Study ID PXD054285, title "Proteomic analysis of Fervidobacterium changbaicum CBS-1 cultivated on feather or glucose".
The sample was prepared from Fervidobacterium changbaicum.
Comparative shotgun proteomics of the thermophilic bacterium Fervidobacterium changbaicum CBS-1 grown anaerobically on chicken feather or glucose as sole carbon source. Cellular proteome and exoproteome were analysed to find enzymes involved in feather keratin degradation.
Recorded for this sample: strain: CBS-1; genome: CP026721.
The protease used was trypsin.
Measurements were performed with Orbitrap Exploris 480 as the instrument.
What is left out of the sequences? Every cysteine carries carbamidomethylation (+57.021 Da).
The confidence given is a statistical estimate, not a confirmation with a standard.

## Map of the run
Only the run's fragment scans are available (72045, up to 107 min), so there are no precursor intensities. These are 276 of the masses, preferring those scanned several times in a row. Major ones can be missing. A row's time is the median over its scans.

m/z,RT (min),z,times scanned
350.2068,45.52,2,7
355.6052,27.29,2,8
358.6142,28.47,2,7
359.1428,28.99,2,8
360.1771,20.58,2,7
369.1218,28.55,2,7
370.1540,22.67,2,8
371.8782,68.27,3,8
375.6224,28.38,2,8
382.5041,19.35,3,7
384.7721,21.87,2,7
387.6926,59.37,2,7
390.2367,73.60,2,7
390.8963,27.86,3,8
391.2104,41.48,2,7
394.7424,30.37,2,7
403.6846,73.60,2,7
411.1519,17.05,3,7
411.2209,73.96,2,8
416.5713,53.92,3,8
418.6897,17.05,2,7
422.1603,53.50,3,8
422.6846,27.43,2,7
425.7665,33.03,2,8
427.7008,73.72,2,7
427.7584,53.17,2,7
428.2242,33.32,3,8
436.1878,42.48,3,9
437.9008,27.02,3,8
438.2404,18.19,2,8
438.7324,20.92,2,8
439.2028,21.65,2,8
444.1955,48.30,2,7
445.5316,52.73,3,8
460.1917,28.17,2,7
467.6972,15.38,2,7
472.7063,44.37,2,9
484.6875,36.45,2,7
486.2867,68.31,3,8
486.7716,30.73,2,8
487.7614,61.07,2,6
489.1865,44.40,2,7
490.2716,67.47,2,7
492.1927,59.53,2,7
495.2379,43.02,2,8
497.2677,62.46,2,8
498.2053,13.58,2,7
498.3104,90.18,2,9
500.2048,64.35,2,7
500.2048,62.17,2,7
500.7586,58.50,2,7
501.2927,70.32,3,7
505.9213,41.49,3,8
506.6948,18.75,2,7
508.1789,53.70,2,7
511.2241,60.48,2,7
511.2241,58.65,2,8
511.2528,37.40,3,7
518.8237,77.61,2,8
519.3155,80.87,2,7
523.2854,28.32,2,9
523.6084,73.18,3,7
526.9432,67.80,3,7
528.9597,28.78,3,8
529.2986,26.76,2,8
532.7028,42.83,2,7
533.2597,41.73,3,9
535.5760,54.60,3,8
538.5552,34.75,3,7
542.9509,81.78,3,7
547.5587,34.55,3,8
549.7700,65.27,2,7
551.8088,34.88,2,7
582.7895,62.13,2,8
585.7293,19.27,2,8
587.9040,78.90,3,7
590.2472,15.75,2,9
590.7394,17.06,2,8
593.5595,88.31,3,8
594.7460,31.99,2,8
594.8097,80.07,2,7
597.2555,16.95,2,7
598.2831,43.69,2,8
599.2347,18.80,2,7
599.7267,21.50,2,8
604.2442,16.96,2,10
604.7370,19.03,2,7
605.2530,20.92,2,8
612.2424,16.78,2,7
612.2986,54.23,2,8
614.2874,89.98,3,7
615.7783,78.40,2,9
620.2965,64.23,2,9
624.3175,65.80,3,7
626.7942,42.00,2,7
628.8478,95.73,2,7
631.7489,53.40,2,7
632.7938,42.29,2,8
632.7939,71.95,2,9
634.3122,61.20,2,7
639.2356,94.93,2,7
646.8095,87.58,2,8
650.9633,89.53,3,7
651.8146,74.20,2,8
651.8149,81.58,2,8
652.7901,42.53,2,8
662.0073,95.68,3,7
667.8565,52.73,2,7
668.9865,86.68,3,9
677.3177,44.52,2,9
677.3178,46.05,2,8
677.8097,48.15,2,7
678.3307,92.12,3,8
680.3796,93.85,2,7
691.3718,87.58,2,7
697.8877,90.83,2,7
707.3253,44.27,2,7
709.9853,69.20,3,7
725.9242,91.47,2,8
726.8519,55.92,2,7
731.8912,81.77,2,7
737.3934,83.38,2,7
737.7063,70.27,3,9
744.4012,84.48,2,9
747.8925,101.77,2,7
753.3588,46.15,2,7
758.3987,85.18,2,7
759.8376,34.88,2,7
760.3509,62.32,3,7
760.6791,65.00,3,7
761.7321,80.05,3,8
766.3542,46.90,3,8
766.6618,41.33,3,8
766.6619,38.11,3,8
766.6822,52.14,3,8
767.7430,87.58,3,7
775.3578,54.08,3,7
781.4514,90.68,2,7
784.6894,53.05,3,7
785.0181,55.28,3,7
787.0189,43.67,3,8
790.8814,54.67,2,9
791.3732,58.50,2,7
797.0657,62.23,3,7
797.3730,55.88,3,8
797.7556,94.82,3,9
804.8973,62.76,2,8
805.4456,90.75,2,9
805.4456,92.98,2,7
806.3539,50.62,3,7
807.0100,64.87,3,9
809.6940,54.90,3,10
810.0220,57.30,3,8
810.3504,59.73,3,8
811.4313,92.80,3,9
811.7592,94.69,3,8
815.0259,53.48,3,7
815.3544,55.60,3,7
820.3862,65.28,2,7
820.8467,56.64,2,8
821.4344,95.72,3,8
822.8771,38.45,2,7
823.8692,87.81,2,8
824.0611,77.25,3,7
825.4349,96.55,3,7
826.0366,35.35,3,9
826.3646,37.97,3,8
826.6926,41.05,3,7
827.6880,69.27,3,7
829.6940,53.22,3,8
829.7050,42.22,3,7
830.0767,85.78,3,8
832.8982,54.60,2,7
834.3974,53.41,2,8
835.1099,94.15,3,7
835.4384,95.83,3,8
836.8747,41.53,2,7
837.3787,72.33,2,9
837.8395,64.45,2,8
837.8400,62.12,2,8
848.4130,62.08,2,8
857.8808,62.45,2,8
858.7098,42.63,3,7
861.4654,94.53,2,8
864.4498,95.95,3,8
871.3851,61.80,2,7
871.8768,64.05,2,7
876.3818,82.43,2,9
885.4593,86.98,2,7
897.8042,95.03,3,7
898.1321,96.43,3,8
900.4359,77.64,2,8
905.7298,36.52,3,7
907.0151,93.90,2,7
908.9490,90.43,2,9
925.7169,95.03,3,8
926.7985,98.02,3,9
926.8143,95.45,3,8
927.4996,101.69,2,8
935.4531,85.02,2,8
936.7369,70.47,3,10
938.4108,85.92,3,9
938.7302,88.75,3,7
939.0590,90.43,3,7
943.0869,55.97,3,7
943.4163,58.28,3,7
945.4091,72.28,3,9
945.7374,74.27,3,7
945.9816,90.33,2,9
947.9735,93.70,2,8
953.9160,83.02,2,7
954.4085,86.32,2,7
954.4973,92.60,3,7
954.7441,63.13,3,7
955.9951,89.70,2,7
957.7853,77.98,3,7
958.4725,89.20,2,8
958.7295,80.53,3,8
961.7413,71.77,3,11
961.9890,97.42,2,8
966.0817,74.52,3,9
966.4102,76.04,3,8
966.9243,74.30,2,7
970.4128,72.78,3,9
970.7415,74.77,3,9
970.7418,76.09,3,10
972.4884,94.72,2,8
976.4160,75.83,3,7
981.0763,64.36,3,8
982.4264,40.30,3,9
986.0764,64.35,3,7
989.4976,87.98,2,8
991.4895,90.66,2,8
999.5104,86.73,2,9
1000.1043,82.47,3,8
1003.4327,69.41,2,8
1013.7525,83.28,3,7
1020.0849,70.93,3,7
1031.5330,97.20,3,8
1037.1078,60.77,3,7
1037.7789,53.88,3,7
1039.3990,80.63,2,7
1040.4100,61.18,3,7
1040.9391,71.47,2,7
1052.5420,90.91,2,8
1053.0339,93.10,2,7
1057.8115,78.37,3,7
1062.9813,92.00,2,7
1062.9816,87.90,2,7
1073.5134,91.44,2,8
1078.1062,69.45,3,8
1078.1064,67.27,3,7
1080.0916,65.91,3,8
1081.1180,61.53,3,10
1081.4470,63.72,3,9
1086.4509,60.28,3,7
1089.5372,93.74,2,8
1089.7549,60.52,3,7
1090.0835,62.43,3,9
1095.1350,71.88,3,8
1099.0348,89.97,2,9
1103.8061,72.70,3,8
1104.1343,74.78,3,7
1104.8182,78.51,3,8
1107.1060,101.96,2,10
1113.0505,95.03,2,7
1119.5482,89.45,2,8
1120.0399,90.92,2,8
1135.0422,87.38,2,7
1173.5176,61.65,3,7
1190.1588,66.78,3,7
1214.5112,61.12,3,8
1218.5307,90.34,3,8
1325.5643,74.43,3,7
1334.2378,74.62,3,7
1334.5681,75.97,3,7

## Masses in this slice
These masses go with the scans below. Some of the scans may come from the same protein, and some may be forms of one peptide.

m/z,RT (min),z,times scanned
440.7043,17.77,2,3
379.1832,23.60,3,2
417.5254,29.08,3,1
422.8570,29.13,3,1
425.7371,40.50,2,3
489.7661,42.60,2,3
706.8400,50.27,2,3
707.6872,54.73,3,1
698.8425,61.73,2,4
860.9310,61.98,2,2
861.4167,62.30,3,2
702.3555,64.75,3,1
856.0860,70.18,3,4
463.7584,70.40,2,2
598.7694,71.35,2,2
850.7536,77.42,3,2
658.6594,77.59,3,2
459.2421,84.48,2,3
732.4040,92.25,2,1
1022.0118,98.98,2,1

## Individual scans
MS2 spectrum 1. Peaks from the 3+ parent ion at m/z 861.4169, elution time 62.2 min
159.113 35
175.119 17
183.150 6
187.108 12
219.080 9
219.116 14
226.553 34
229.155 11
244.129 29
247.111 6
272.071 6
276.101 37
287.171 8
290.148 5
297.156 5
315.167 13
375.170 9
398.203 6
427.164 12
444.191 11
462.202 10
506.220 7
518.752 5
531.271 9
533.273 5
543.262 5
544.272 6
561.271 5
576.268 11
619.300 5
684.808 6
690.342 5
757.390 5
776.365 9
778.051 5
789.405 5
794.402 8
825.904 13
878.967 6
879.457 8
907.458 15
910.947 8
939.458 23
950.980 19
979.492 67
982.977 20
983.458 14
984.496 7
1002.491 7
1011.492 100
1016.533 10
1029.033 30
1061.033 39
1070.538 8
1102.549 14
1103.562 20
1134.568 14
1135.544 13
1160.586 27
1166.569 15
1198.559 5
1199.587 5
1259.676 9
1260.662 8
Fragment ions: y19++ at 1011.492 | y19-CH4SO++ at 979.492 | y20++ at 1061.033 | int(GAM[Oxidation]) at 276.101 | a2+ at 159.113 | b3+ at 244.129 | y17++ at 939.458 | y18++ at 982.977 | y18-CH4SO++ at 950.980 | y1+ at 175.119 | y23-CH4SO++ at 1166.569 | int(M[Oxidation]V-CO) at 219.116 | b13+ at 1102.549 | y14++ at 825.904 | b4+ at 315.167 | b2+ at 187.108 | b5-H2O+ at 444.191 | y9++ at 576.268 | b5+ at 462.202 | int(VGAM[Oxidation]) at 375.170 | y13++ at 776.365 | int(AM[Oxidation]) at 219.080 | y5++ at 287.171 | y16++ at 910.947 | y19-H2O++ at 1002.491 | int(M[Oxidation]V) at 247.111 | y9-CH4SO++ at 544.272 | b5-CH4SO+ at 398.203 | b6-H2O+ at 543.262 | b4-H2O+ at 297.156 | y23++ at 1198.559 | a6+ at 533.273 | y8++ at 518.752 | b6+ at 561.271
Best hit: SVGAM[Oxidation]VGSGGIVAITDDRCM[Oxidation]VEVAR
Est. probability: 99%
Source protein: 4Fe-4S dicluster domain-containing protein (CBS1_01715, A0ABX5QUE9)

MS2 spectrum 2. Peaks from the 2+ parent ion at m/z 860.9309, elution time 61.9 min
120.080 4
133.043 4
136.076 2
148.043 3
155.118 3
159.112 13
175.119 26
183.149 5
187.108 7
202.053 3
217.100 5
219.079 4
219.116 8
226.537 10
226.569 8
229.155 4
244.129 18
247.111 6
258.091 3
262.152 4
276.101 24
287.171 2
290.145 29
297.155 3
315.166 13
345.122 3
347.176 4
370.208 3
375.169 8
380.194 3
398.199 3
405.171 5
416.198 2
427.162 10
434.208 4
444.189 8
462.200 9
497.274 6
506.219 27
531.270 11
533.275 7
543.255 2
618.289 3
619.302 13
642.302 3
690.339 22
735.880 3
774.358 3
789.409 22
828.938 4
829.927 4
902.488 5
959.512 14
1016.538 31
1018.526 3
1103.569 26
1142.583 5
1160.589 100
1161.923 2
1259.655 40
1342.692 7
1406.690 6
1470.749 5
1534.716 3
Compared with scan 1, this peptide measures about 861.38 Da lighter. Shared peaks include scan 1's b2+, b3+, b4+, b5+ and y1+.
Fragment ions: y12+ at 1160.589 | y13+ at 1259.655 | y10+ at 1016.538 | y2+ at 290.145 | y4+ at 506.219 | y11+ at 1103.569 | y1+ at 175.119 | int(GAM[Oxidation]) at 276.101 | y7+ at 789.409 | y6+ at 690.339 | b3+ at 244.129 | y9+ at 959.512 | b4+ at 315.166 | a2+ at 159.112 | y5+ at 619.302 | b5+ at 462.200 | int(VGAM[Oxidation]) at 375.169 | b5-H2O+ at 444.189 | int(M[Oxidation]V-CO) at 219.116 | b2+ at 187.108 | y14-CH4SO+ at 1342.692 | b6-CH4SO+ at 497.274 | y14+ at 1406.690 | int(M[Oxidation]V) at 247.111 | y8+ at 902.488 | y12-H2O+ at 1142.583 | y16-CH4SO+ at 1470.749 | y3+ at 405.171 | int(AM[Oxidation]) at 219.079 | a5+ at 434.208 | b5-CH4SO+ at 398.199 | b4-H2O+ at 297.155 | b7+ at 618.289 | a4+ at 287.171 | b6-H2O+ at 543.255
Best hit: SVGAM[Oxidation]VGSGGIVAITDDR
Est. probability: 99%
Source protein: 4Fe-4S dicluster domain-containing protein (CBS1_01715, A0ABX5QUE9)

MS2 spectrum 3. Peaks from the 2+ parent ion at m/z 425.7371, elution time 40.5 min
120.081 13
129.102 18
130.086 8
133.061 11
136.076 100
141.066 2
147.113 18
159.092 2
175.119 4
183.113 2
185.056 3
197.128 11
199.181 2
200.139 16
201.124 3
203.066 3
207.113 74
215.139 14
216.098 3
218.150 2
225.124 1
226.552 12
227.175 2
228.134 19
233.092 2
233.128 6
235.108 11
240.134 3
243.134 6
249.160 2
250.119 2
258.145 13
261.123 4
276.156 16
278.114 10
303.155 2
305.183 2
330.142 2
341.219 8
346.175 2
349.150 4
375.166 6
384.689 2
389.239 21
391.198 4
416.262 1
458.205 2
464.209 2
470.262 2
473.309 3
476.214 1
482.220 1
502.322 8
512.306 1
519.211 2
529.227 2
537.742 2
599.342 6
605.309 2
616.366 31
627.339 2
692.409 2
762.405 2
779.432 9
Fragment ions: immonium Y at 136.076 | a2+ at 207.113 | y5+ at 616.366 | y3+ at 389.239 | int(NI) at 228.134 | y1+ at 147.113 | y1-H2O+ at 129.102 | int(NI-CO) at 200.139 | y2+ at 276.156 | int(LE-CO) at 215.139 | y2-H2O+ at 258.145 | b2+ at 235.108 | int(YN) at 278.114 | y6+ at 779.432 | int(NIL) at 341.219 | y1-NH3+ at 130.086 | y4+ at 502.322 | int(LE) at 243.134 | y5-NH3+ at 599.342 | b3+ at 349.150 | int(YNI) at 391.198 | int(IL-CO) at 199.181 | int(IL) at 227.175 | y6-NH3+ at 762.405 | int(NILE) at 470.262 | int(YN-CO) at 250.119 | int(LE-H2O) at 225.124
Best hit: AYNILEK
Est. probability: 99%
Source protein: 4Fe-4S dicluster domain-containing protein (CBS1_01715, A0ABX5QUE9)

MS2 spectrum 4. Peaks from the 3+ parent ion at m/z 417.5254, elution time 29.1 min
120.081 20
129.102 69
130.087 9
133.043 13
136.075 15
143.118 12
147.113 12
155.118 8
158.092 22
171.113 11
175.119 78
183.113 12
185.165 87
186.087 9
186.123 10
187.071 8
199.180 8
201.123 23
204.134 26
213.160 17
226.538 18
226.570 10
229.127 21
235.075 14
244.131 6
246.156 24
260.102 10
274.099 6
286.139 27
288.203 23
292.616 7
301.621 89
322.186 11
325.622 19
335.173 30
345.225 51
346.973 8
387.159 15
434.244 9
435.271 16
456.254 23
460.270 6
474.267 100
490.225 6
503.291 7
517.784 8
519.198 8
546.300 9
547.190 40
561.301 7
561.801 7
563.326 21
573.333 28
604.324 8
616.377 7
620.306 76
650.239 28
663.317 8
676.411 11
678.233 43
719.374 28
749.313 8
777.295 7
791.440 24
Fragment ions: y4+ at 474.267 | y1+ at 175.119 | y3+ at 345.225 | b5+ at 678.233 | b4+ at 547.190 | y5+ at 573.333 | a5+ at 650.239 | y2+ at 246.156 | y4-H2O+ at 456.254 | y1-NH3+ at 158.092 | y2-NH3+ at 229.127 | b3+ at 387.159 | immonium C(cam) at 133.043 | a4+ at 519.198 | b6+ at 777.295 | b4++ at 274.099
Best hit: DDRCMVEVAR
Est. probability: 99%
Source protein: 4Fe-4S dicluster domain-containing protein (CBS1_01715, A0ABX5QUE9)

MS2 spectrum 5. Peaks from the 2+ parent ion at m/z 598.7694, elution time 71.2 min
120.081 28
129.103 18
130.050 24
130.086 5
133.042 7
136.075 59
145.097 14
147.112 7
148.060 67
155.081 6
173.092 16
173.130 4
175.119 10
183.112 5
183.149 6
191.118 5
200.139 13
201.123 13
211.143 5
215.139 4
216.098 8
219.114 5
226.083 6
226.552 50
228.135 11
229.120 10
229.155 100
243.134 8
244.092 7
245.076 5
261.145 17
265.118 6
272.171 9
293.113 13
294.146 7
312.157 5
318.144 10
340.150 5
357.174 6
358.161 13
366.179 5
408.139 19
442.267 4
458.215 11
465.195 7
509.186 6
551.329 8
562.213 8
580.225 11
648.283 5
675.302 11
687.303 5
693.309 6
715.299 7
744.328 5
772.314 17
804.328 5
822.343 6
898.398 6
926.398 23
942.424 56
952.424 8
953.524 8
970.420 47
Fragment ions: y1+ at 148.060 | immonium Y at 136.075 | y1-H2O+ at 130.050 | int(YED) at 408.139 | y2+ at 261.145 | b2+ at 173.092 | a2+ at 145.097 | y3-NH3+ at 358.161 | b6-H2O+ at 675.302 | b5+ at 580.225 | b3-H2O+ at 318.144 | b5-H2O+ at 562.213 | y2-H2O+ at 243.134 | b4+ at 465.195 | b6+ at 693.309 | y3-H2O+ at 357.174 | b2-H2O+ at 155.081 | int(TYED) at 509.186
Best hit: ATYEDLENLE
Est. probability: 99%
Source protein: 4Fe-4S dicluster domain-containing protein (CBS1_01715, A0ABX5QUE9)

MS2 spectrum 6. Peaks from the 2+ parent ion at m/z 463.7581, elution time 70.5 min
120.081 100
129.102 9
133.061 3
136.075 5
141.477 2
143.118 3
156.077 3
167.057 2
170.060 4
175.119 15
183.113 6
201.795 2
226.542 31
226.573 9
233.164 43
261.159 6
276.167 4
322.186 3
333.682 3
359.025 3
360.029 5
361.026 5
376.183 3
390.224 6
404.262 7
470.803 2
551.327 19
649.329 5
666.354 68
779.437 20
Fragment ions: immonium F at 120.081 | y5+ at 666.354 | a2+ at 233.164 | y6+ at 779.437 | y4+ at 551.327 | y1+ at 175.119 | y3+ at 404.262 | y6++ at 390.224 | b2+ at 261.159 | y5-NH3+ at 649.329 | y4++ at 276.167 | y5++ at 333.682 | b3+ at 376.183
Best hit: FLDFTKR
Est. probability: 98%
Source protein: 4Fe-4S dicluster domain-containing protein (CBS1_01715, A0ABX5QUE9)

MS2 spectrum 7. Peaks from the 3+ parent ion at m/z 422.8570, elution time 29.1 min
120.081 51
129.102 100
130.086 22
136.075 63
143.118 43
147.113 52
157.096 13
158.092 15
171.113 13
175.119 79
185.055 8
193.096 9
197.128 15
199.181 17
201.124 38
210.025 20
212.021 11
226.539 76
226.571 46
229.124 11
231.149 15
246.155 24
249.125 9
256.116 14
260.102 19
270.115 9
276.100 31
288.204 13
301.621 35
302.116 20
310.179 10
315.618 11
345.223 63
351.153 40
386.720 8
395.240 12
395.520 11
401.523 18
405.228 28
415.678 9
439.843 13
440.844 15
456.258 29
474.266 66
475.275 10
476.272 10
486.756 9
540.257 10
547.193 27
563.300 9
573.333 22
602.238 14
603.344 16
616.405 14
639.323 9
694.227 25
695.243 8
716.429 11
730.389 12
Against scan 4, this peptide measures about 15.99 Da heavier. Recurring here: that scan's b4+, y1+, y2+, y3+, y4+ and y5+. Shifted by that mass: scan 4's b5+ to 694.227.
Fragment ions: y1+ at 175.119 | y4+ at 474.266 | y3+ at 345.223 | y4-H2O+ at 456.258 | b4+ at 547.193 | b5+ at 694.227 | y2+ at 246.155 | y5+ at 573.333 | prec-CH4SO+++ at 401.523 | y1-NH3+ at 158.092 | y4-NH3++ at 229.124
Best hit: DDRCM[Oxidation]VEVAR
Est. probability: 99%
Source protein: 4Fe-4S dicluster domain-containing protein (CBS1_01715, A0ABX5QUE9)

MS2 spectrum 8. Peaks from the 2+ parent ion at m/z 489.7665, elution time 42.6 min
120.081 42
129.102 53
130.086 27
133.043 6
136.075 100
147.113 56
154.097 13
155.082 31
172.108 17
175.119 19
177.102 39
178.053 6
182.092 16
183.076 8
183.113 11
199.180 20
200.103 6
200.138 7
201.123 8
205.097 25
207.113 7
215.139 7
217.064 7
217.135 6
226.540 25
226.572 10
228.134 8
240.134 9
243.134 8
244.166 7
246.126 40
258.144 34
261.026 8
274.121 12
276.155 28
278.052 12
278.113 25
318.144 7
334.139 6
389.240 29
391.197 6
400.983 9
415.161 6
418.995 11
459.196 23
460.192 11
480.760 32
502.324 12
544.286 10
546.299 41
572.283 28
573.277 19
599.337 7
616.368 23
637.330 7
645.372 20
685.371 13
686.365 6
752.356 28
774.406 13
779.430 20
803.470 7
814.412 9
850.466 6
Relative to scan 3, the neutral mass is about 128.06 Da heavier. Shared peaks include that scan's y1+, y2+, y3+, y4+, y5+ and y6+.
Fragment ions: immonium Y at 136.075 | y1+ at 147.113 | y1-H2O+ at 129.102 | y2-H2O+ at 258.144 | prec-H2O++ at 480.760 | y3+ at 389.240 | y2+ at 276.155 | b5-H2O+ at 572.283 | y1-NH3+ at 130.086 | int(YN) at 278.113 | b4-H2O+ at 459.196 | y5+ at 616.368 | y6+ at 779.430 | a2+ at 172.108 | b2-H2O+ at 182.092 | b6-H2O+ at 685.371 | y4+ at 502.324 | b7-H2O+ at 814.412 | int(NI) at 228.134 | b2-NH3+ at 183.076 | int(LE) at 243.134 | y5-NH3+ at 599.337 | int(NI-CO) at 200.138 | int(LE-CO) at 215.139 | b2+ at 200.103 | int(YNI) at 391.197 | y7+ at 850.466
Best hit: QAYNILEK
Est. probability: 99%
Source protein: 4Fe-4S dicluster domain-containing protein (CBS1_01715, A0ABX5QUE9)

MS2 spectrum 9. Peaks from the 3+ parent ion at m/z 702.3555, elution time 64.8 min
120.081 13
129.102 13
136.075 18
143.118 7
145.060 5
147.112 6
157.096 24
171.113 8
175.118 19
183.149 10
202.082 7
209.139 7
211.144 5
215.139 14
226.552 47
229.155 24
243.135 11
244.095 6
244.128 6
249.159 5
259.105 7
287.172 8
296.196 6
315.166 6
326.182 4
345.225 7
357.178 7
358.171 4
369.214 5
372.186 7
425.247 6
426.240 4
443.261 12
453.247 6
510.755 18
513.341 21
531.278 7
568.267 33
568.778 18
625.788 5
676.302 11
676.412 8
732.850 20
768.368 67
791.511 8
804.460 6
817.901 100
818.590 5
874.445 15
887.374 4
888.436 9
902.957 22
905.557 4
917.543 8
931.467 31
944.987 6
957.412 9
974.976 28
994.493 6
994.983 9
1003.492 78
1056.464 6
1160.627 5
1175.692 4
Fragment ions: y14++ at 817.901 | y19++ at 1003.492 | y13++ at 768.368 | y9++ at 568.267 | y17++ at 931.467 | y18++ at 974.976 | b2+ at 157.096 | y16++ at 902.957 | y12++ at 732.850 | y1+ at 175.118 | y8++ at 510.755 | y15++ at 874.445 | int(IT) at 215.139 | a2+ at 129.102 | y11++ at 676.302 | y19-NH3++ at 994.983 | int(GI) at 171.113 | y5++ at 287.172 | int(GSGG) at 259.105 | y3+ at 345.225 | int(GI-CO) at 143.118 | int(GSG) at 202.082 | b3+ at 244.128 | b6-H2O+ at 453.247 | int(SGGI) at 315.166 | y19-H2O++ at 994.493 | int(GS) at 145.060 | y10++ at 625.788 | b5+ at 358.171
Best hit: VGSGGIVAITDDRCMVEVAR
Est. probability: 99%
Source protein: 4Fe-4S dicluster domain-containing protein (CBS1_01715, A0ABX5QUE9)

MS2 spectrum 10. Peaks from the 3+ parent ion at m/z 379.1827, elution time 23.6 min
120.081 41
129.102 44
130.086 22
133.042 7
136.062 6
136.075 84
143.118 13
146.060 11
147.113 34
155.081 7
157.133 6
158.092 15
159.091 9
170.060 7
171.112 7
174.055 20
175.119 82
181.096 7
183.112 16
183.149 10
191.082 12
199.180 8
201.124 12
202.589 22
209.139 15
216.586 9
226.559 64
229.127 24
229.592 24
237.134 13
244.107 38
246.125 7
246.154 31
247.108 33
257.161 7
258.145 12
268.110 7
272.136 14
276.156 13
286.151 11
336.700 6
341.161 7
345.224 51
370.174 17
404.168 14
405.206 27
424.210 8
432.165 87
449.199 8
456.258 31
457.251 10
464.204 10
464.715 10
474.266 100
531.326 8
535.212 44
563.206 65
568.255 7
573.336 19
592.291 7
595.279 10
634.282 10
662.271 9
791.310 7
Relative to scan 4, the neutral mass is about 115.03 Da lighter. Recurring here: scan 4's y1+, y2+, y3+, y4+ and y5+. Moved by the same mass, divided by the ion's charge: that scan's b3+ to 272.136 (b2+ here), b4+ to 432.165 (b3+ here), b4++ to 216.586 (b3++ here), b5+ to 563.206 (b4+ here), b6+ to 662.271 (b5+ here).
Fragment ions: y4+ at 474.266 | b3+ at 432.165 | y1+ at 175.119 | b4+ at 563.206 | y3+ at 345.224 | a4+ at 535.212 | y4-H2O+ at 456.258 | y2+ at 246.154 | y2-NH3+ at 229.127 | y5+ at 573.336 | y1-NH3+ at 158.092 | b2+ at 272.136 | a3+ at 404.168 | int(VA-CO) at 143.118 | a5+ at 634.282 | b5+ at 662.271 | b3++ at 216.586 | b6+ at 791.310 | immonium C(cam) at 133.042 | int(VA) at 171.112
Best hit: DRCMVEVAR
Est. probability: 99%
Source protein: 4Fe-4S dicluster domain-containing protein (CBS1_01715, A0ABX5QUE9)

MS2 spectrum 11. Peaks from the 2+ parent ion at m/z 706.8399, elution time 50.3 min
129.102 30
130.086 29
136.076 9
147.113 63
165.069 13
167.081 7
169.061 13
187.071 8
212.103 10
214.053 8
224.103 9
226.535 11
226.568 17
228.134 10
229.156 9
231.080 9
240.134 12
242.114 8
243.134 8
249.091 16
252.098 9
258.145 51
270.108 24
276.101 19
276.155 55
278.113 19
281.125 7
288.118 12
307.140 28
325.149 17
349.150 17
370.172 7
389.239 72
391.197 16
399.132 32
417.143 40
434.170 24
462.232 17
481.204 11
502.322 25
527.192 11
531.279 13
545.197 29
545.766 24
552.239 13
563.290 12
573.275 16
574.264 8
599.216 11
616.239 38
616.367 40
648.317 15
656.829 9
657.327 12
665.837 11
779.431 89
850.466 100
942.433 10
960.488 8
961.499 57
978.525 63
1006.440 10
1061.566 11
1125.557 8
Against scan 8, the neutral mass is about 434.15 Da heavier. Recurring here: scan 8's y1+, y2+, y3+, y4+, y5+, y6+ and y7+.
Fragment ions: y7+ at 850.466 | y6+ at 779.431 | y3+ at 389.239 | y8+ at 978.525 | y1+ at 147.113 | y8-NH3+ at 961.499 | y2+ at 276.155 | y2-H2O+ at 258.145 | b4-H2O+ at 417.143 | y5+ at 616.367 | b6-H2O+ at 616.239 | y1-H2O+ at 129.102 | b5-H2O+ at 545.197 | y1-NH3+ at 130.086 | y4+ at 502.322 | int(GTM[Oxidation]Q) at 434.170 | b3-H2O+ at 270.108 | int(M[Oxidation]Q) at 276.101 | int(YN) at 278.113 | int(AYNI) at 462.232 | int(AYN) at 349.150 | int(YNI) at 391.197 | int(TM[Oxidation]) at 249.091 | b2-H2O+ at 169.061 | b3+ at 288.118 | y9-CH4SO+ at 1061.566 | int(NI) at 228.134 | immonium Y at 136.076 | int(TM[Oxidation]-H2O) at 231.080 | y9+ at 1125.557 | int(LE) at 243.134 | b2+ at 187.071
Best hit: EGTM[Oxidation]QAYNILEK
Est. probability: 99%
Source protein: 4Fe-4S dicluster domain-containing protein (CBS1_01715, A0ABX5QUE9)

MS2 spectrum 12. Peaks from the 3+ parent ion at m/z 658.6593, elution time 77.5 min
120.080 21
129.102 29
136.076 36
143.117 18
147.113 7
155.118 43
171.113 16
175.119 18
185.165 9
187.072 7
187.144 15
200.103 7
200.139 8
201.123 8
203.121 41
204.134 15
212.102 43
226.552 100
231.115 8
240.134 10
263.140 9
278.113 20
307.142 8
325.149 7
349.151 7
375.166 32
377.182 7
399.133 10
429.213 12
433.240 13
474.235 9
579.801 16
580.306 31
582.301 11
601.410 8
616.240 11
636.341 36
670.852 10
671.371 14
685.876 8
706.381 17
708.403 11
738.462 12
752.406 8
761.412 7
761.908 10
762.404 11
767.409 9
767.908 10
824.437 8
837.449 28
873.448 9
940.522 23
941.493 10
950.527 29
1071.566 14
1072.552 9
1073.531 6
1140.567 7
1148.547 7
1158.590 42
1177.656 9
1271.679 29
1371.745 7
Relative to scan 11, the neutral mass is about 561.29 Da heavier. Shared peaks include scan 11's b2+ and y1+. Shifted by that mass: that scan's y2+ to 837.449 (y7+ here), y3+ to 950.527 (y8+ here), y5+ to 1177.656 (y10+ here).
Fragment ions: immonium Y at 136.076 | y5+ at 580.306 | y8+ at 950.527 | y1-H2O+ at 129.102 | y7+ at 837.449 | immonium F at 120.080 | y12++ at 706.381 | y2+ at 204.134 | y4+ at 433.240 | y13-H2O++ 2nd isotope at 762.404 | y6+ at 708.403 | b6-H2O+ at 616.240 | y13-H2O++ isotope at 761.908 | y10+ at 1177.656 | int(AYN) at 349.151 | int(FTQ) at 377.182 | y13-H2O++ at 761.412 | y1+ at 147.113 | b2+ at 187.072 | b10-CH4SO+ at 1073.531
Best hit: EGTM[Oxidation]QAYNILEKFTQGK
Est. probability: 99%
Source protein: 4Fe-4S dicluster domain-containing protein (CBS1_01715, A0ABX5QUE9)
Another precursor seems to contribute: VMPNYVISMSDHTVILR/3 at m/z 659.01, with y1+ at 175.119 | b2+ at 231.115 | y6+ at 738.462 | y8+ at 940.522 | y9+ at 1071.566 | y10+ at 1158.590 | y11+ at 1271.679

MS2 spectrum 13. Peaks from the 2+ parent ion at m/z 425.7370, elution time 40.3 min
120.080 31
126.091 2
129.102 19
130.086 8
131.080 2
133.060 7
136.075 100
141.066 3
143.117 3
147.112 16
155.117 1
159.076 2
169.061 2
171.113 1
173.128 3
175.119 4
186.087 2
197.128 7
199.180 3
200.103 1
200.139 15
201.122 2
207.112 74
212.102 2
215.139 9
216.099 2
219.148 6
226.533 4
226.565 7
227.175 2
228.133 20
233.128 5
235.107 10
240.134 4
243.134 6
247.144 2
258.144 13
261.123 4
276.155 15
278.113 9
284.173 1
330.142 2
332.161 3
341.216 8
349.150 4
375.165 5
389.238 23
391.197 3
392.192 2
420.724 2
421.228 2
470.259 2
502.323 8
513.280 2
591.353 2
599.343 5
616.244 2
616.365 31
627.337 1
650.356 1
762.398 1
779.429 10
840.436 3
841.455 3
Same precursor as scan 3 and at about the same time. Shared peaks include scan 3's b2+, b3+, y1+, y2+, y3+, y4+, y5+ and y6+.
Fragment ions: immonium Y at 136.075 | a2+ at 207.112 | y5+ at 616.365 | y3+ at 389.238 | int(NI) at 228.133 | y1-H2O+ at 129.102 | y1+ at 147.112 | int(NI-CO) at 200.139 | y2+ at 276.155 | y2-H2O+ at 258.144 | b2+ at 235.107 | y6+ at 779.429 | int(YN) at 278.113 | int(LE-CO) at 215.139 | y1-NH3+ at 130.086 | int(NIL) at 341.216 | y4+ at 502.323 | int(LE) at 243.134 | y5-NH3+ at 599.343 | b3+ at 349.150 | int(YNI) at 391.197 | int(IL-CO) at 199.180 | int(IL) at 227.175 | int(NILE) at 470.259 | y6-NH3+ at 762.398
Best hit: AYNILEK
Est. probability: 99%
Source protein: 4Fe-4S dicluster domain-containing protein (CBS1_01715, A0ABX5QUE9)

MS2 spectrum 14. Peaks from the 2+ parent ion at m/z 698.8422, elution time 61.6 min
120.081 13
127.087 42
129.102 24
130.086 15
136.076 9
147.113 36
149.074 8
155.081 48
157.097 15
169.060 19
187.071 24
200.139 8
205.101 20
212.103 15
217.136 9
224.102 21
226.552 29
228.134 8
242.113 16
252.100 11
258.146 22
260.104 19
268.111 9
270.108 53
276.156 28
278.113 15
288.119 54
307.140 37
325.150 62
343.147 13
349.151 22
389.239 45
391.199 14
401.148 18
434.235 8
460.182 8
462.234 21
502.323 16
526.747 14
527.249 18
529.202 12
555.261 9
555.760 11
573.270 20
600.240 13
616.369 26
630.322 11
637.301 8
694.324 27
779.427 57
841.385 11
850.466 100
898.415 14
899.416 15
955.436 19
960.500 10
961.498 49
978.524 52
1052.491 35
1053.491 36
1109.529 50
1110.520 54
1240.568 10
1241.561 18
Relative to scan 11, the neutral mass is about 16.00 Da lighter. Shared peaks include scan 11's y1+, y2+, y3+, y4+, y5+, y6+, y7+ and y8+.
Fragment ions: y7+ at 850.466 | y6+ at 779.427 | b3+ at 288.119 | b3-H2O+ at 270.108 | y8+ at 978.524 | y8-NH3+ at 961.498 | y3+ at 389.239 | y1+ at 147.113 | y2+ at 276.156 | y5+ at 616.369 | y1-H2O+ at 129.102 | b2+ at 187.071 | int(AYN) at 349.151 | y2-H2O+ at 258.146 | int(AYNI) at 462.234 | int(MQ) at 260.104 | b2-H2O+ at 169.060 | b4-H2O+ at 401.148 | y4+ at 502.323 | int(YN) at 278.113 | y1-NH3+ at 130.086 | int(YNI) at 391.199 | b6-H2O+ at 600.240 | b5-H2O+ at 529.202 | immonium Y at 136.076 | int(NI) at 228.134 | int(NI-CO) at 200.139
Best hit: EGTMQAYNILEK
Est. probability: 99%
Source protein: 4Fe-4S dicluster domain-containing protein (CBS1_01715, A0ABX5QUE9)
Another precursor seems to contribute: GPMGPGGFGGFGGSGR/2 at m/z 697.82, with b2+ at 155.081 | y7+ at 637.301 | y8+ at 694.324 | y10+ at 898.415 | y11+ at 955.436 | y12+ at 1052.491

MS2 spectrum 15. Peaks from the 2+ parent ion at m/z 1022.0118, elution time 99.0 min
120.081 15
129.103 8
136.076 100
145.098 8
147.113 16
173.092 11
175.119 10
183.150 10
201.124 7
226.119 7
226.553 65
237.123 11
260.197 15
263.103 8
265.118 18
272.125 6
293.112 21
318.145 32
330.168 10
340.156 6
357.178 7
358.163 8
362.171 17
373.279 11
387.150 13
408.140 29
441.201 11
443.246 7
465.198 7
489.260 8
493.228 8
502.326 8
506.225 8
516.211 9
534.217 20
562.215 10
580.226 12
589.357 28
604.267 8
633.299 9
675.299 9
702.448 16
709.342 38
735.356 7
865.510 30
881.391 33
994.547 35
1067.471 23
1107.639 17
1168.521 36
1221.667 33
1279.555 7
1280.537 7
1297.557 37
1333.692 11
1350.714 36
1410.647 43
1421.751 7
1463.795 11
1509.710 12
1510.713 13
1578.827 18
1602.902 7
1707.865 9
Against scan 5, this peptide measures about 846.48 Da heavier. The peaks in common include scan 5's b2+, b4+ and b5+. Moved by the same mass: scan 5's y1+ to 994.547 (y8+ here), y2+ to 1107.639 (y9+ here).
Fragment ions: immonium Y at 136.076 | y11+ at 1350.714 | y8+ at 994.547 | y10+ at 1221.667 | b3-H2O+ at 318.145 | y7+ at 865.510 | int(YED) at 408.140 | y5+ at 589.357 | int(YE) at 293.112 | int(TY) at 265.118 | y13+ at 1578.827 | y9+ at 1107.639 | y1+ at 147.113 | y6+ at 702.448 | y2+ at 260.197 | b5+ at 580.226 | y3+ at 373.279 | y12+ at 1463.795 | int(TY-CO) at 237.123 | b2+ at 173.092 | y11-NH3+ at 1333.692 | b5-H2O+ at 562.215 | int(LSE) at 330.168 | y14+ at 1707.865 | b6-H2O+ at 675.299 | y4+ at 502.326 | int(EYLS) at 493.228 | y1-H2O+ at 129.103 | a2+ at 145.098 | y8-NH3++ at 489.260 | int(EDL) at 358.163 | int(LS) at 201.124 | b4+ at 465.198 | int(LEN) at 357.178
Best hit: ATYEDLENLEYLSEIIK
Est. probability: 99%
Source protein: 4Fe-4S dicluster domain-containing protein (CBS1_01715, A0ABX5QUE9)

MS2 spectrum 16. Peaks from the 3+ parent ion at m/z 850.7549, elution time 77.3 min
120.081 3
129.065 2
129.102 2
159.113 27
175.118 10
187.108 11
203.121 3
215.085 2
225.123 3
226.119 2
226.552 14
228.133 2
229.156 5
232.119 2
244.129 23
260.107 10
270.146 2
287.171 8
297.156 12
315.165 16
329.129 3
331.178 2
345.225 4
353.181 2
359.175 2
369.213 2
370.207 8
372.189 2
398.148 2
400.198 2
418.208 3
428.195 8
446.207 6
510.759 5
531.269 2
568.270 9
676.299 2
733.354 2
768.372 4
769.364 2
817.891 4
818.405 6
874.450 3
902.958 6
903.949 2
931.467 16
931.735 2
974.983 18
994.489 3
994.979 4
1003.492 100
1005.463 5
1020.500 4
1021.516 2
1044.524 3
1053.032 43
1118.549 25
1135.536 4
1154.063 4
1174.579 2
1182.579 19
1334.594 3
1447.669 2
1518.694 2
Compared with scan 1, the neutral mass is about 31.99 Da lighter. Recurring here: scan 1's b2+, b3+, b4+, y1+ and y5++. Moved by the same mass, divided by the ion's charge: that scan's y23++ to 1182.579.
Fragment ions: y19++ at 1003.492 | y20++ at 1053.032 | a2+ at 159.113 | y21++ at 1118.549 | b3+ at 244.129 | y23++ at 1182.579 | y18++ at 974.983 | b4+ at 315.165 | y17++ at 931.467 | b4-H2O+ at 297.156 | b2+ at 187.108 | y1+ at 175.118 | int(GAM) at 260.107 | y9++ at 568.270 | b5-H2O+ at 428.195 | y5++ at 287.171 | b5+ at 446.207 | y16++ at 902.958 | y8++ at 510.759 | y3+ at 345.225 | y14++ at 817.891 | y19-NH3++ at 994.979 | y22++ at 1154.063 | y9+ at 1135.536 | y13++ at 768.372 | y8+ at 1020.500 | y19-H2O++ at 994.489 | y11-NH3+ at 1334.594 | y15++ at 874.450 | a5+ at 418.208 | y20-NH3++ at 1044.524 | int(VGAM) at 359.175 | y12-NH3+ at 1447.669 | int(VGA) at 228.133 | y13-NH3+ at 1518.694 | b3-H2O+ at 226.119 | int(GA) at 129.065 | y11++ at 676.299
Best hit: SVGAMVGSGGIVAITDDRCMVEVAR
Est. probability: 99%
Source protein: 4Fe-4S dicluster domain-containing protein (CBS1_01715, A0ABX5QUE9)

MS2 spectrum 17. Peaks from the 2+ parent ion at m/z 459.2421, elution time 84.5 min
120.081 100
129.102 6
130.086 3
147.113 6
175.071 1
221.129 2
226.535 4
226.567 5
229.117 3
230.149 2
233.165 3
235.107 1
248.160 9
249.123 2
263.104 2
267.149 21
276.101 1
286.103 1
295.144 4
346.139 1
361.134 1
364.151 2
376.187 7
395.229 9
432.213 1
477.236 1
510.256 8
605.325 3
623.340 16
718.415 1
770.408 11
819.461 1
Fragment ions: immonium F at 120.081 | a2+ at 267.149 | y5+ at 623.340 | y6+ at 770.408 | y2+ at 248.160 | y3+ at 395.229 | y4+ at 510.256 | int(FLD) at 376.187 | y1+ at 147.113 | y1-H2O+ at 129.102 | b2+ at 295.144 | int(LD) at 229.117 | y5-H2O+ at 605.325 | y1-NH3+ at 130.086 | int(DF) at 263.104 | int(FT) at 249.123 | y2-H2O+ at 230.149 | int(DFT) at 364.151 | int(FT-CO) at 221.129 | int(DF-CO) at 235.107 | int(LDFT) at 477.236 | int(DFT-H2O) at 346.139
Best hit: FFLDFTK
Est. probability: 99%
Source protein: 4Fe-4S dicluster domain-containing protein (CBS1_01715, A0ABX5QUE9)

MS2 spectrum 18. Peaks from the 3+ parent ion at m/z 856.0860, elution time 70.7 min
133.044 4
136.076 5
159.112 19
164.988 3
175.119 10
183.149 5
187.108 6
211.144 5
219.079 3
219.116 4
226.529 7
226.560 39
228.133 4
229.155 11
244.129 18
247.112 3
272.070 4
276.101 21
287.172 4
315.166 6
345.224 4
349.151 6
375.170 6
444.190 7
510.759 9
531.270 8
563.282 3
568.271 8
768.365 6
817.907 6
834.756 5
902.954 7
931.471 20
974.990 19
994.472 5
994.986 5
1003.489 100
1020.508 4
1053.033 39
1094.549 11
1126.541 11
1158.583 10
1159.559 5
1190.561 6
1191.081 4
Compared with scan 1, this peptide measures about 15.99 Da lighter. Recurring here: that scan's b2+, b3+, b4+, y1+ and y5++. Shifted by that mass, divided by the ion's charge: scan 1's y8++ to 510.759, y9++ to 568.271, y13++ to 768.365, y14++ to 817.907, y16++ to 902.954.
Fragment ions: y19++ at 1003.489 | y20++ at 1053.033 | int(GAM[Oxidation]) at 276.101 | y17++ at 931.471 | a2+ at 159.112 | y18++ at 974.990 | b3+ at 244.129 | y21++ at 1126.541 | y21-CH4SO++ at 1094.549 | y1+ at 175.119 | y8++ at 510.759 | y9++ at 568.271 | y16++ at 902.954 | b5-H2O+ at 444.190 | y23++ at 1190.561 | int(VGAM[Oxidation]) at 375.170 | b4+ at 315.166 | b2+ at 187.108 | y13++ at 768.365 | y14++ at 817.907 | prec-CH4SO+++ at 834.756 | y19-NH3++ at 994.986 | y19-H2O++ at 994.472 | int(M[Oxidation]V-CO) at 219.116 | y3+ at 345.224 | immonium C(cam) at 133.044 | y5++ at 287.172 | int(VGA) at 228.133 | y8+ at 1020.508 | int(M[Oxidation]V) at 247.112 | int(AM[Oxidation]) at 219.079
Best hit: SVGAM[Oxidation]VGSGGIVAITDDRCMVEVAR
Est. probability: 99%
Source protein: 4Fe-4S dicluster domain-containing protein (CBS1_01715, A0ABX5QUE9)

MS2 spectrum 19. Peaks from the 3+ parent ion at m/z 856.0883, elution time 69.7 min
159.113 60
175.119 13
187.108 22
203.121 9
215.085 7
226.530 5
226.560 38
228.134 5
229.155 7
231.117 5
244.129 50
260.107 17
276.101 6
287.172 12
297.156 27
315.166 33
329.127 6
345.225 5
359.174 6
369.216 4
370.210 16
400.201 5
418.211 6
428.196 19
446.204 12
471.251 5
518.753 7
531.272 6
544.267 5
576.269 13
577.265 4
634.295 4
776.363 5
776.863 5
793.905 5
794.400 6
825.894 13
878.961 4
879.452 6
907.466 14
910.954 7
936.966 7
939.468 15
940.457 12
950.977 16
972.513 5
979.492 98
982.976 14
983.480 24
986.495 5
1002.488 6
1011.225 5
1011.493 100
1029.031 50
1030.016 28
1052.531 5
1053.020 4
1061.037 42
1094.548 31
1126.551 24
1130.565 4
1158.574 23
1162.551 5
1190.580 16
The same precursor as scan 18. A modification may sit on another residue here, which would move the fragments between the two sites. The peaks in common include scan 18's b2+, b3+, b4+, y1+, y3+, y5++, y21++ and y23++.
Fragment ions: y19++ at 1011.493 | y19-CH4SO++ at 979.492 | a2+ at 159.113 | b3+ at 244.129 | y20-CH4SO++ at 1029.031 | y20++ at 1061.037 | b4+ at 315.166 | y21-CH4SO++ at 1094.548 | b4-H2O+ at 297.156 | y18++ isotope at 983.480 | y21++ at 1126.551 | y23-CH4SO++ at 1158.574 | b2+ at 187.108 | b5-H2O+ at 428.196 | int(GAM) at 260.107 | y23++ at 1190.580 | y18-CH4SO++ at 950.977 | y17++ at 939.468 | y18++ at 982.976 | y17-CH4SO++ at 907.466 | y1+ at 175.119 | y14++ at 825.894 | y9++ at 576.269 | y5++ at 287.172 | b5+ at 446.204 | int(MV-CO) at 203.121 | y16++ at 910.954 | y8++ at 518.753 | y14-CH4SO++ isotope at 794.400 | y19-H2O++ at 1002.488 | int(VGAM) at 359.174 | a5+ at 418.211 | y9-CH4SO++ at 544.267 | y13++ isotope at 776.863 | y3+ at 345.225 | int(VGA) at 228.134 | y13++ at 776.363 | y14-CH4SO++ at 793.905 | int(MV) at 231.117
Best hit: SVGAMVGSGGIVAITDDRCM[Oxidation]VEVAR
Est. probability: 99%
Source protein: 4Fe-4S dicluster domain-containing protein (CBS1_01715, A0ABX5QUE9)

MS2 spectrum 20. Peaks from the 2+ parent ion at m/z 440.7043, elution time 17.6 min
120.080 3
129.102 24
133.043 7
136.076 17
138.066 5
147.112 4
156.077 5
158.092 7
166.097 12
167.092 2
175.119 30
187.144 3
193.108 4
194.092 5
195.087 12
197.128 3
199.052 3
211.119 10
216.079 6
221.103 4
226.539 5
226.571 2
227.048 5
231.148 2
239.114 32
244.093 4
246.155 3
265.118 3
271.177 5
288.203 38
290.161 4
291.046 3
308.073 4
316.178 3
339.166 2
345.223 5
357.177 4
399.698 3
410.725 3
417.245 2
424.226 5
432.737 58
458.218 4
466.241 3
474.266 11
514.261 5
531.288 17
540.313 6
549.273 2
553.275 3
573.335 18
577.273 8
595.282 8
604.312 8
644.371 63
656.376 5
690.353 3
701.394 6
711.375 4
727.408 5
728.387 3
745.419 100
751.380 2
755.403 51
Compared with scan 7, this peptide measures about 386.16 Da lighter. Recurring here: scan 7's y1+, y2+, y3+, y4+ and y5+. Shifted by that mass: scan 7's b5+ to 308.073 (b2+ here).
Fragment ions: y1+ at 175.119 | y5+ at 573.335 | y4+ at 474.266 | y1-NH3+ at 158.092 | a1+ at 133.043 | y3+ at 345.223 | y6-CH4SO+ at 656.376 | b2+ at 308.073 | y2+ at 246.155
Best hit: CM[Oxidation]VEVAR
Est. probability: 90%
Source protein: 4Fe-4S dicluster domain-containing protein (CBS1_01715, A0ABX5QUE9)

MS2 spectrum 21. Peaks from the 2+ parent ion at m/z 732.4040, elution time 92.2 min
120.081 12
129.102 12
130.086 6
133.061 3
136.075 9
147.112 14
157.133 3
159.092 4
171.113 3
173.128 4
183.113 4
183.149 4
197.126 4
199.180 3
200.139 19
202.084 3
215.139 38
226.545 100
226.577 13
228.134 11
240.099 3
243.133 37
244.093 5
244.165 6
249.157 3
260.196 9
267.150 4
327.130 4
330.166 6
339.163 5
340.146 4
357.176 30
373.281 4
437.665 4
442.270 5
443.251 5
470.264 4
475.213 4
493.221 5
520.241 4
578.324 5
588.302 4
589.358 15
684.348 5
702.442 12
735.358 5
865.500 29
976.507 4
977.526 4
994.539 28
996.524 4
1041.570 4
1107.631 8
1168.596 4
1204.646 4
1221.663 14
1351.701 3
Relative to scan 15, the neutral mass is about 579.22 Da lighter. The peaks in common include that scan's y2+, y3+, y5+, y6+, y7+, y8+, y9+ and y10+.
Fragment ions: a2+ at 215.139 | b2+ at 243.133 | b3+ at 357.176 | y7+ at 865.500 | y8+ at 994.539 | int(NL-CO) at 200.139 | y5+ at 589.358 | y10+ at 1221.663 | y1+ at 147.112 | y1-H2O+ at 129.102 | y6+ at 702.442 | int(NL) at 228.134 | immonium Y at 136.075 | y2+ at 260.196 | y9+ at 1107.631 | int(LSE) at 330.166 | y1-NH3+ at 130.086 | int(EN) at 244.093 | int(LSEI) at 443.251 | b3-H2O+ at 339.163 | y10-NH3+ at 1204.646 | b3-NH3+ at 340.146 | y8-NH3+ at 977.526 | b4+ at 470.264 | int(NLEY) at 520.241 | y3+ at 373.281
Best hit: LENLEYLSEIIK
Est. probability: 99%
Source protein: 4Fe-4S dicluster domain-containing protein (CBS1_01715, A0ABX5QUE9)

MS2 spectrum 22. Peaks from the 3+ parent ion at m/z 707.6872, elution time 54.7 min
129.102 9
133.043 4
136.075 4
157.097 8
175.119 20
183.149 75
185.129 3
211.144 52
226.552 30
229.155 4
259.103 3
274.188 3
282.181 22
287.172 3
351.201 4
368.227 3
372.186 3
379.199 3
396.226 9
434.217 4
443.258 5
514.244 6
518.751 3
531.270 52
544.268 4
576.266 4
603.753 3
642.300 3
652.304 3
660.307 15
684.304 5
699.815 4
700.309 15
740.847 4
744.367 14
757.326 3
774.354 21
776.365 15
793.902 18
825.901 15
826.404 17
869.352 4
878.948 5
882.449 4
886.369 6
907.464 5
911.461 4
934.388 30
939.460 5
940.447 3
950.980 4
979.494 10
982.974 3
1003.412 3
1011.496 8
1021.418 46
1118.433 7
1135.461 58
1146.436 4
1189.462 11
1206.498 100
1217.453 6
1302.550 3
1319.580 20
Against scan 9, the neutral mass is about 16.00 Da heavier. The peaks in common include that scan's b2+, y1+ and y5++. Shifted by that mass, divided by the ion's charge: that scan's y8++ to 518.751, y9++ to 576.266, y11++ to 684.304, y12++ to 740.847, y13++ to 776.365.
Fragment ions: y1+ at 175.119 | y14-CH4SO++ at 793.902 | y14++ isotope at 826.404 | y14++ at 825.901 | y13++ at 776.365 | y13-CH4SO++ at 744.367 | y19-CH4SO++ at 979.494 | a2+ at 129.102 | b2+ at 157.097 | y19++ at 1011.496 | y17-CH4SO++ at 907.464 | y17++ at 939.460 | y11++ at 684.304 | y12++ at 740.847 | y18-CH4SO++ at 950.980 | y9++ at 576.266 | immonium C(cam) at 133.043 | y15++ at 882.449 | y9-CH4SO++ at 544.268 | y8++ at 518.751 | y18++ at 982.974 | y5++ at 287.172 | y11-CH4SO++ at 652.304
Best hit: VGSGGIVAITDDRCM[Oxidation]VEVAR
Est. probability: 90%
Source protein: 4Fe-4S dicluster domain-containing protein (CBS1_01715, A0ABX5QUE9)

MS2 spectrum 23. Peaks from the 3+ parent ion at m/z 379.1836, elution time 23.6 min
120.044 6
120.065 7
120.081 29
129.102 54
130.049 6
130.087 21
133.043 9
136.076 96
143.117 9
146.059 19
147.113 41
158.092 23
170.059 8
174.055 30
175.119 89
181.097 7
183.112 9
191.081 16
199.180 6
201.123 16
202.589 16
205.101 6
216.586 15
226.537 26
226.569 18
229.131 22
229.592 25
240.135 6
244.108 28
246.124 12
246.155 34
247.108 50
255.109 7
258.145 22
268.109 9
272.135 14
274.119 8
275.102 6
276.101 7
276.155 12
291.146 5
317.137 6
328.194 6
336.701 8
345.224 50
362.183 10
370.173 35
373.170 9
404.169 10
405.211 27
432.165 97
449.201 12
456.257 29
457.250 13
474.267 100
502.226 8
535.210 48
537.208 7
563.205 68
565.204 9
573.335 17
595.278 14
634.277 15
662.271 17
Same precursor as scan 10 and at about the same time. The peaks in common include that scan's b3++, b4+, b5+, y1+, y2+, y3+, y4+ and y5+.
Fragment ions: y4+ at 474.267 | b3+ at 432.165 | y1+ at 175.119 | b4+ at 563.205 | y3+ at 345.224 | a4+ at 535.210 | y2+ at 246.155 | y4-H2O+ at 456.257 | y1-NH3+ at 158.092 | y2-NH3+ at 229.131 | y5+ at 573.335 | b5+ at 662.271 | a5+ at 634.277 | b3++ at 216.586 | b2+ at 272.135 | a3+ at 404.169 | immonium C(cam) at 133.043 | b2-NH3+ at 255.109 | int(RC) at 317.137 | y3-NH3+ at 328.194
Best hit: DRCMVEVAR
Est. probability: 99%
Source protein: 4Fe-4S dicluster domain-containing protein (CBS1_01715, A0ABX5QUE9)

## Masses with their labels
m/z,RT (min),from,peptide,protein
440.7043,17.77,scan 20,CM[Oxidation]VEVAR,4Fe-4S dicluster domain-containing protein (A0ABX5QUE9)
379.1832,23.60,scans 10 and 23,DRCMVEVAR,4Fe-4S dicluster domain-containing protein (A0ABX5QUE9)
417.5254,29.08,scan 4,DDRCMVEVAR,4Fe-4S dicluster domain-containing protein (A0ABX5QUE9)
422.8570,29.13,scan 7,DDRCM[Oxidation]VEVAR,4Fe-4S dicluster domain-containing protein (A0ABX5QUE9)
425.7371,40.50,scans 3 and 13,AYNILEK,4Fe-4S dicluster domain-containing protein (A0ABX5QUE9)
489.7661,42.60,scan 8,QAYNILEK,4Fe-4S dicluster domain-containing protein (A0ABX5QUE9)
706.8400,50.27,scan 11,EGTM[Oxidation]QAYNILEK,4Fe-4S dicluster domain-containing protein (A0ABX5QUE9)
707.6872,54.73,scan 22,VGSGGIVAITDDRCM[Oxidation]VEVAR,4Fe-4S dicluster domain-containing protein (A0ABX5QUE9)
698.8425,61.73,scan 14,EGTMQAYNILEK,4Fe-4S dicluster domain-containing protein (A0ABX5QUE9)
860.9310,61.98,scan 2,SVGAM[Oxidation]VGSGGIVAITDDR,4Fe-4S dicluster domain-containing protein (A0ABX5QUE9)
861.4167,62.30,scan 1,SVGAM[Oxidation]VGSGGIVAITDDRCM[Oxidation]VEVAR,4Fe-4S dicluster domain-containing protein (A0ABX5QUE9)
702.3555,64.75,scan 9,VGSGGIVAITDDRCMVEVAR,4Fe-4S dicluster domain-containing protein (A0ABX5QUE9)
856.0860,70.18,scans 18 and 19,SVGAMVGSGGIVAITDDRCM[Oxidation]VEVAR,4Fe-4S dicluster domain-containing protein (A0ABX5QUE9)
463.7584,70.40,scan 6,FLDFTKR,4Fe-4S dicluster domain-containing protein (A0ABX5QUE9)
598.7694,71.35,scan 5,ATYEDLENLE,4Fe-4S dicluster domain-containing protein (A0ABX5QUE9)
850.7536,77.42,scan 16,SVGAMVGSGGIVAITDDRCMVEVAR,4Fe-4S dicluster domain-containing protein (A0ABX5QUE9)
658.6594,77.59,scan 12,EGTM[Oxidation]QAYNILEKFTQGK,4Fe-4S dicluster domain-containing protein (A0ABX5QUE9)
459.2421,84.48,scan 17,FFLDFTK,4Fe-4S dicluster domain-containing protein (A0ABX5QUE9)
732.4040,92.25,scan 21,LENLEYLSEIIK,4Fe-4S dicluster domain-containing protein (A0ABX5QUE9)
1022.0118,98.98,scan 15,ATYEDLENLEYLSEIIK,4Fe-4S dicluster domain-containing protein (A0ABX5QUE9)

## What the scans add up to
- Scans 1, 2, 3, 4, 5, 6, 7, 8, 9, 10, 11, 12, 13, 14, 15, 16, 17, 18, 19, 20, 21, 22 and 23: 15 peptides of 4Fe-4S dicluster domain-containing protein (CBS1_01715, A0ABX5QUE9). These scans cover residues 447-479 and 490-523 of its 624 residues.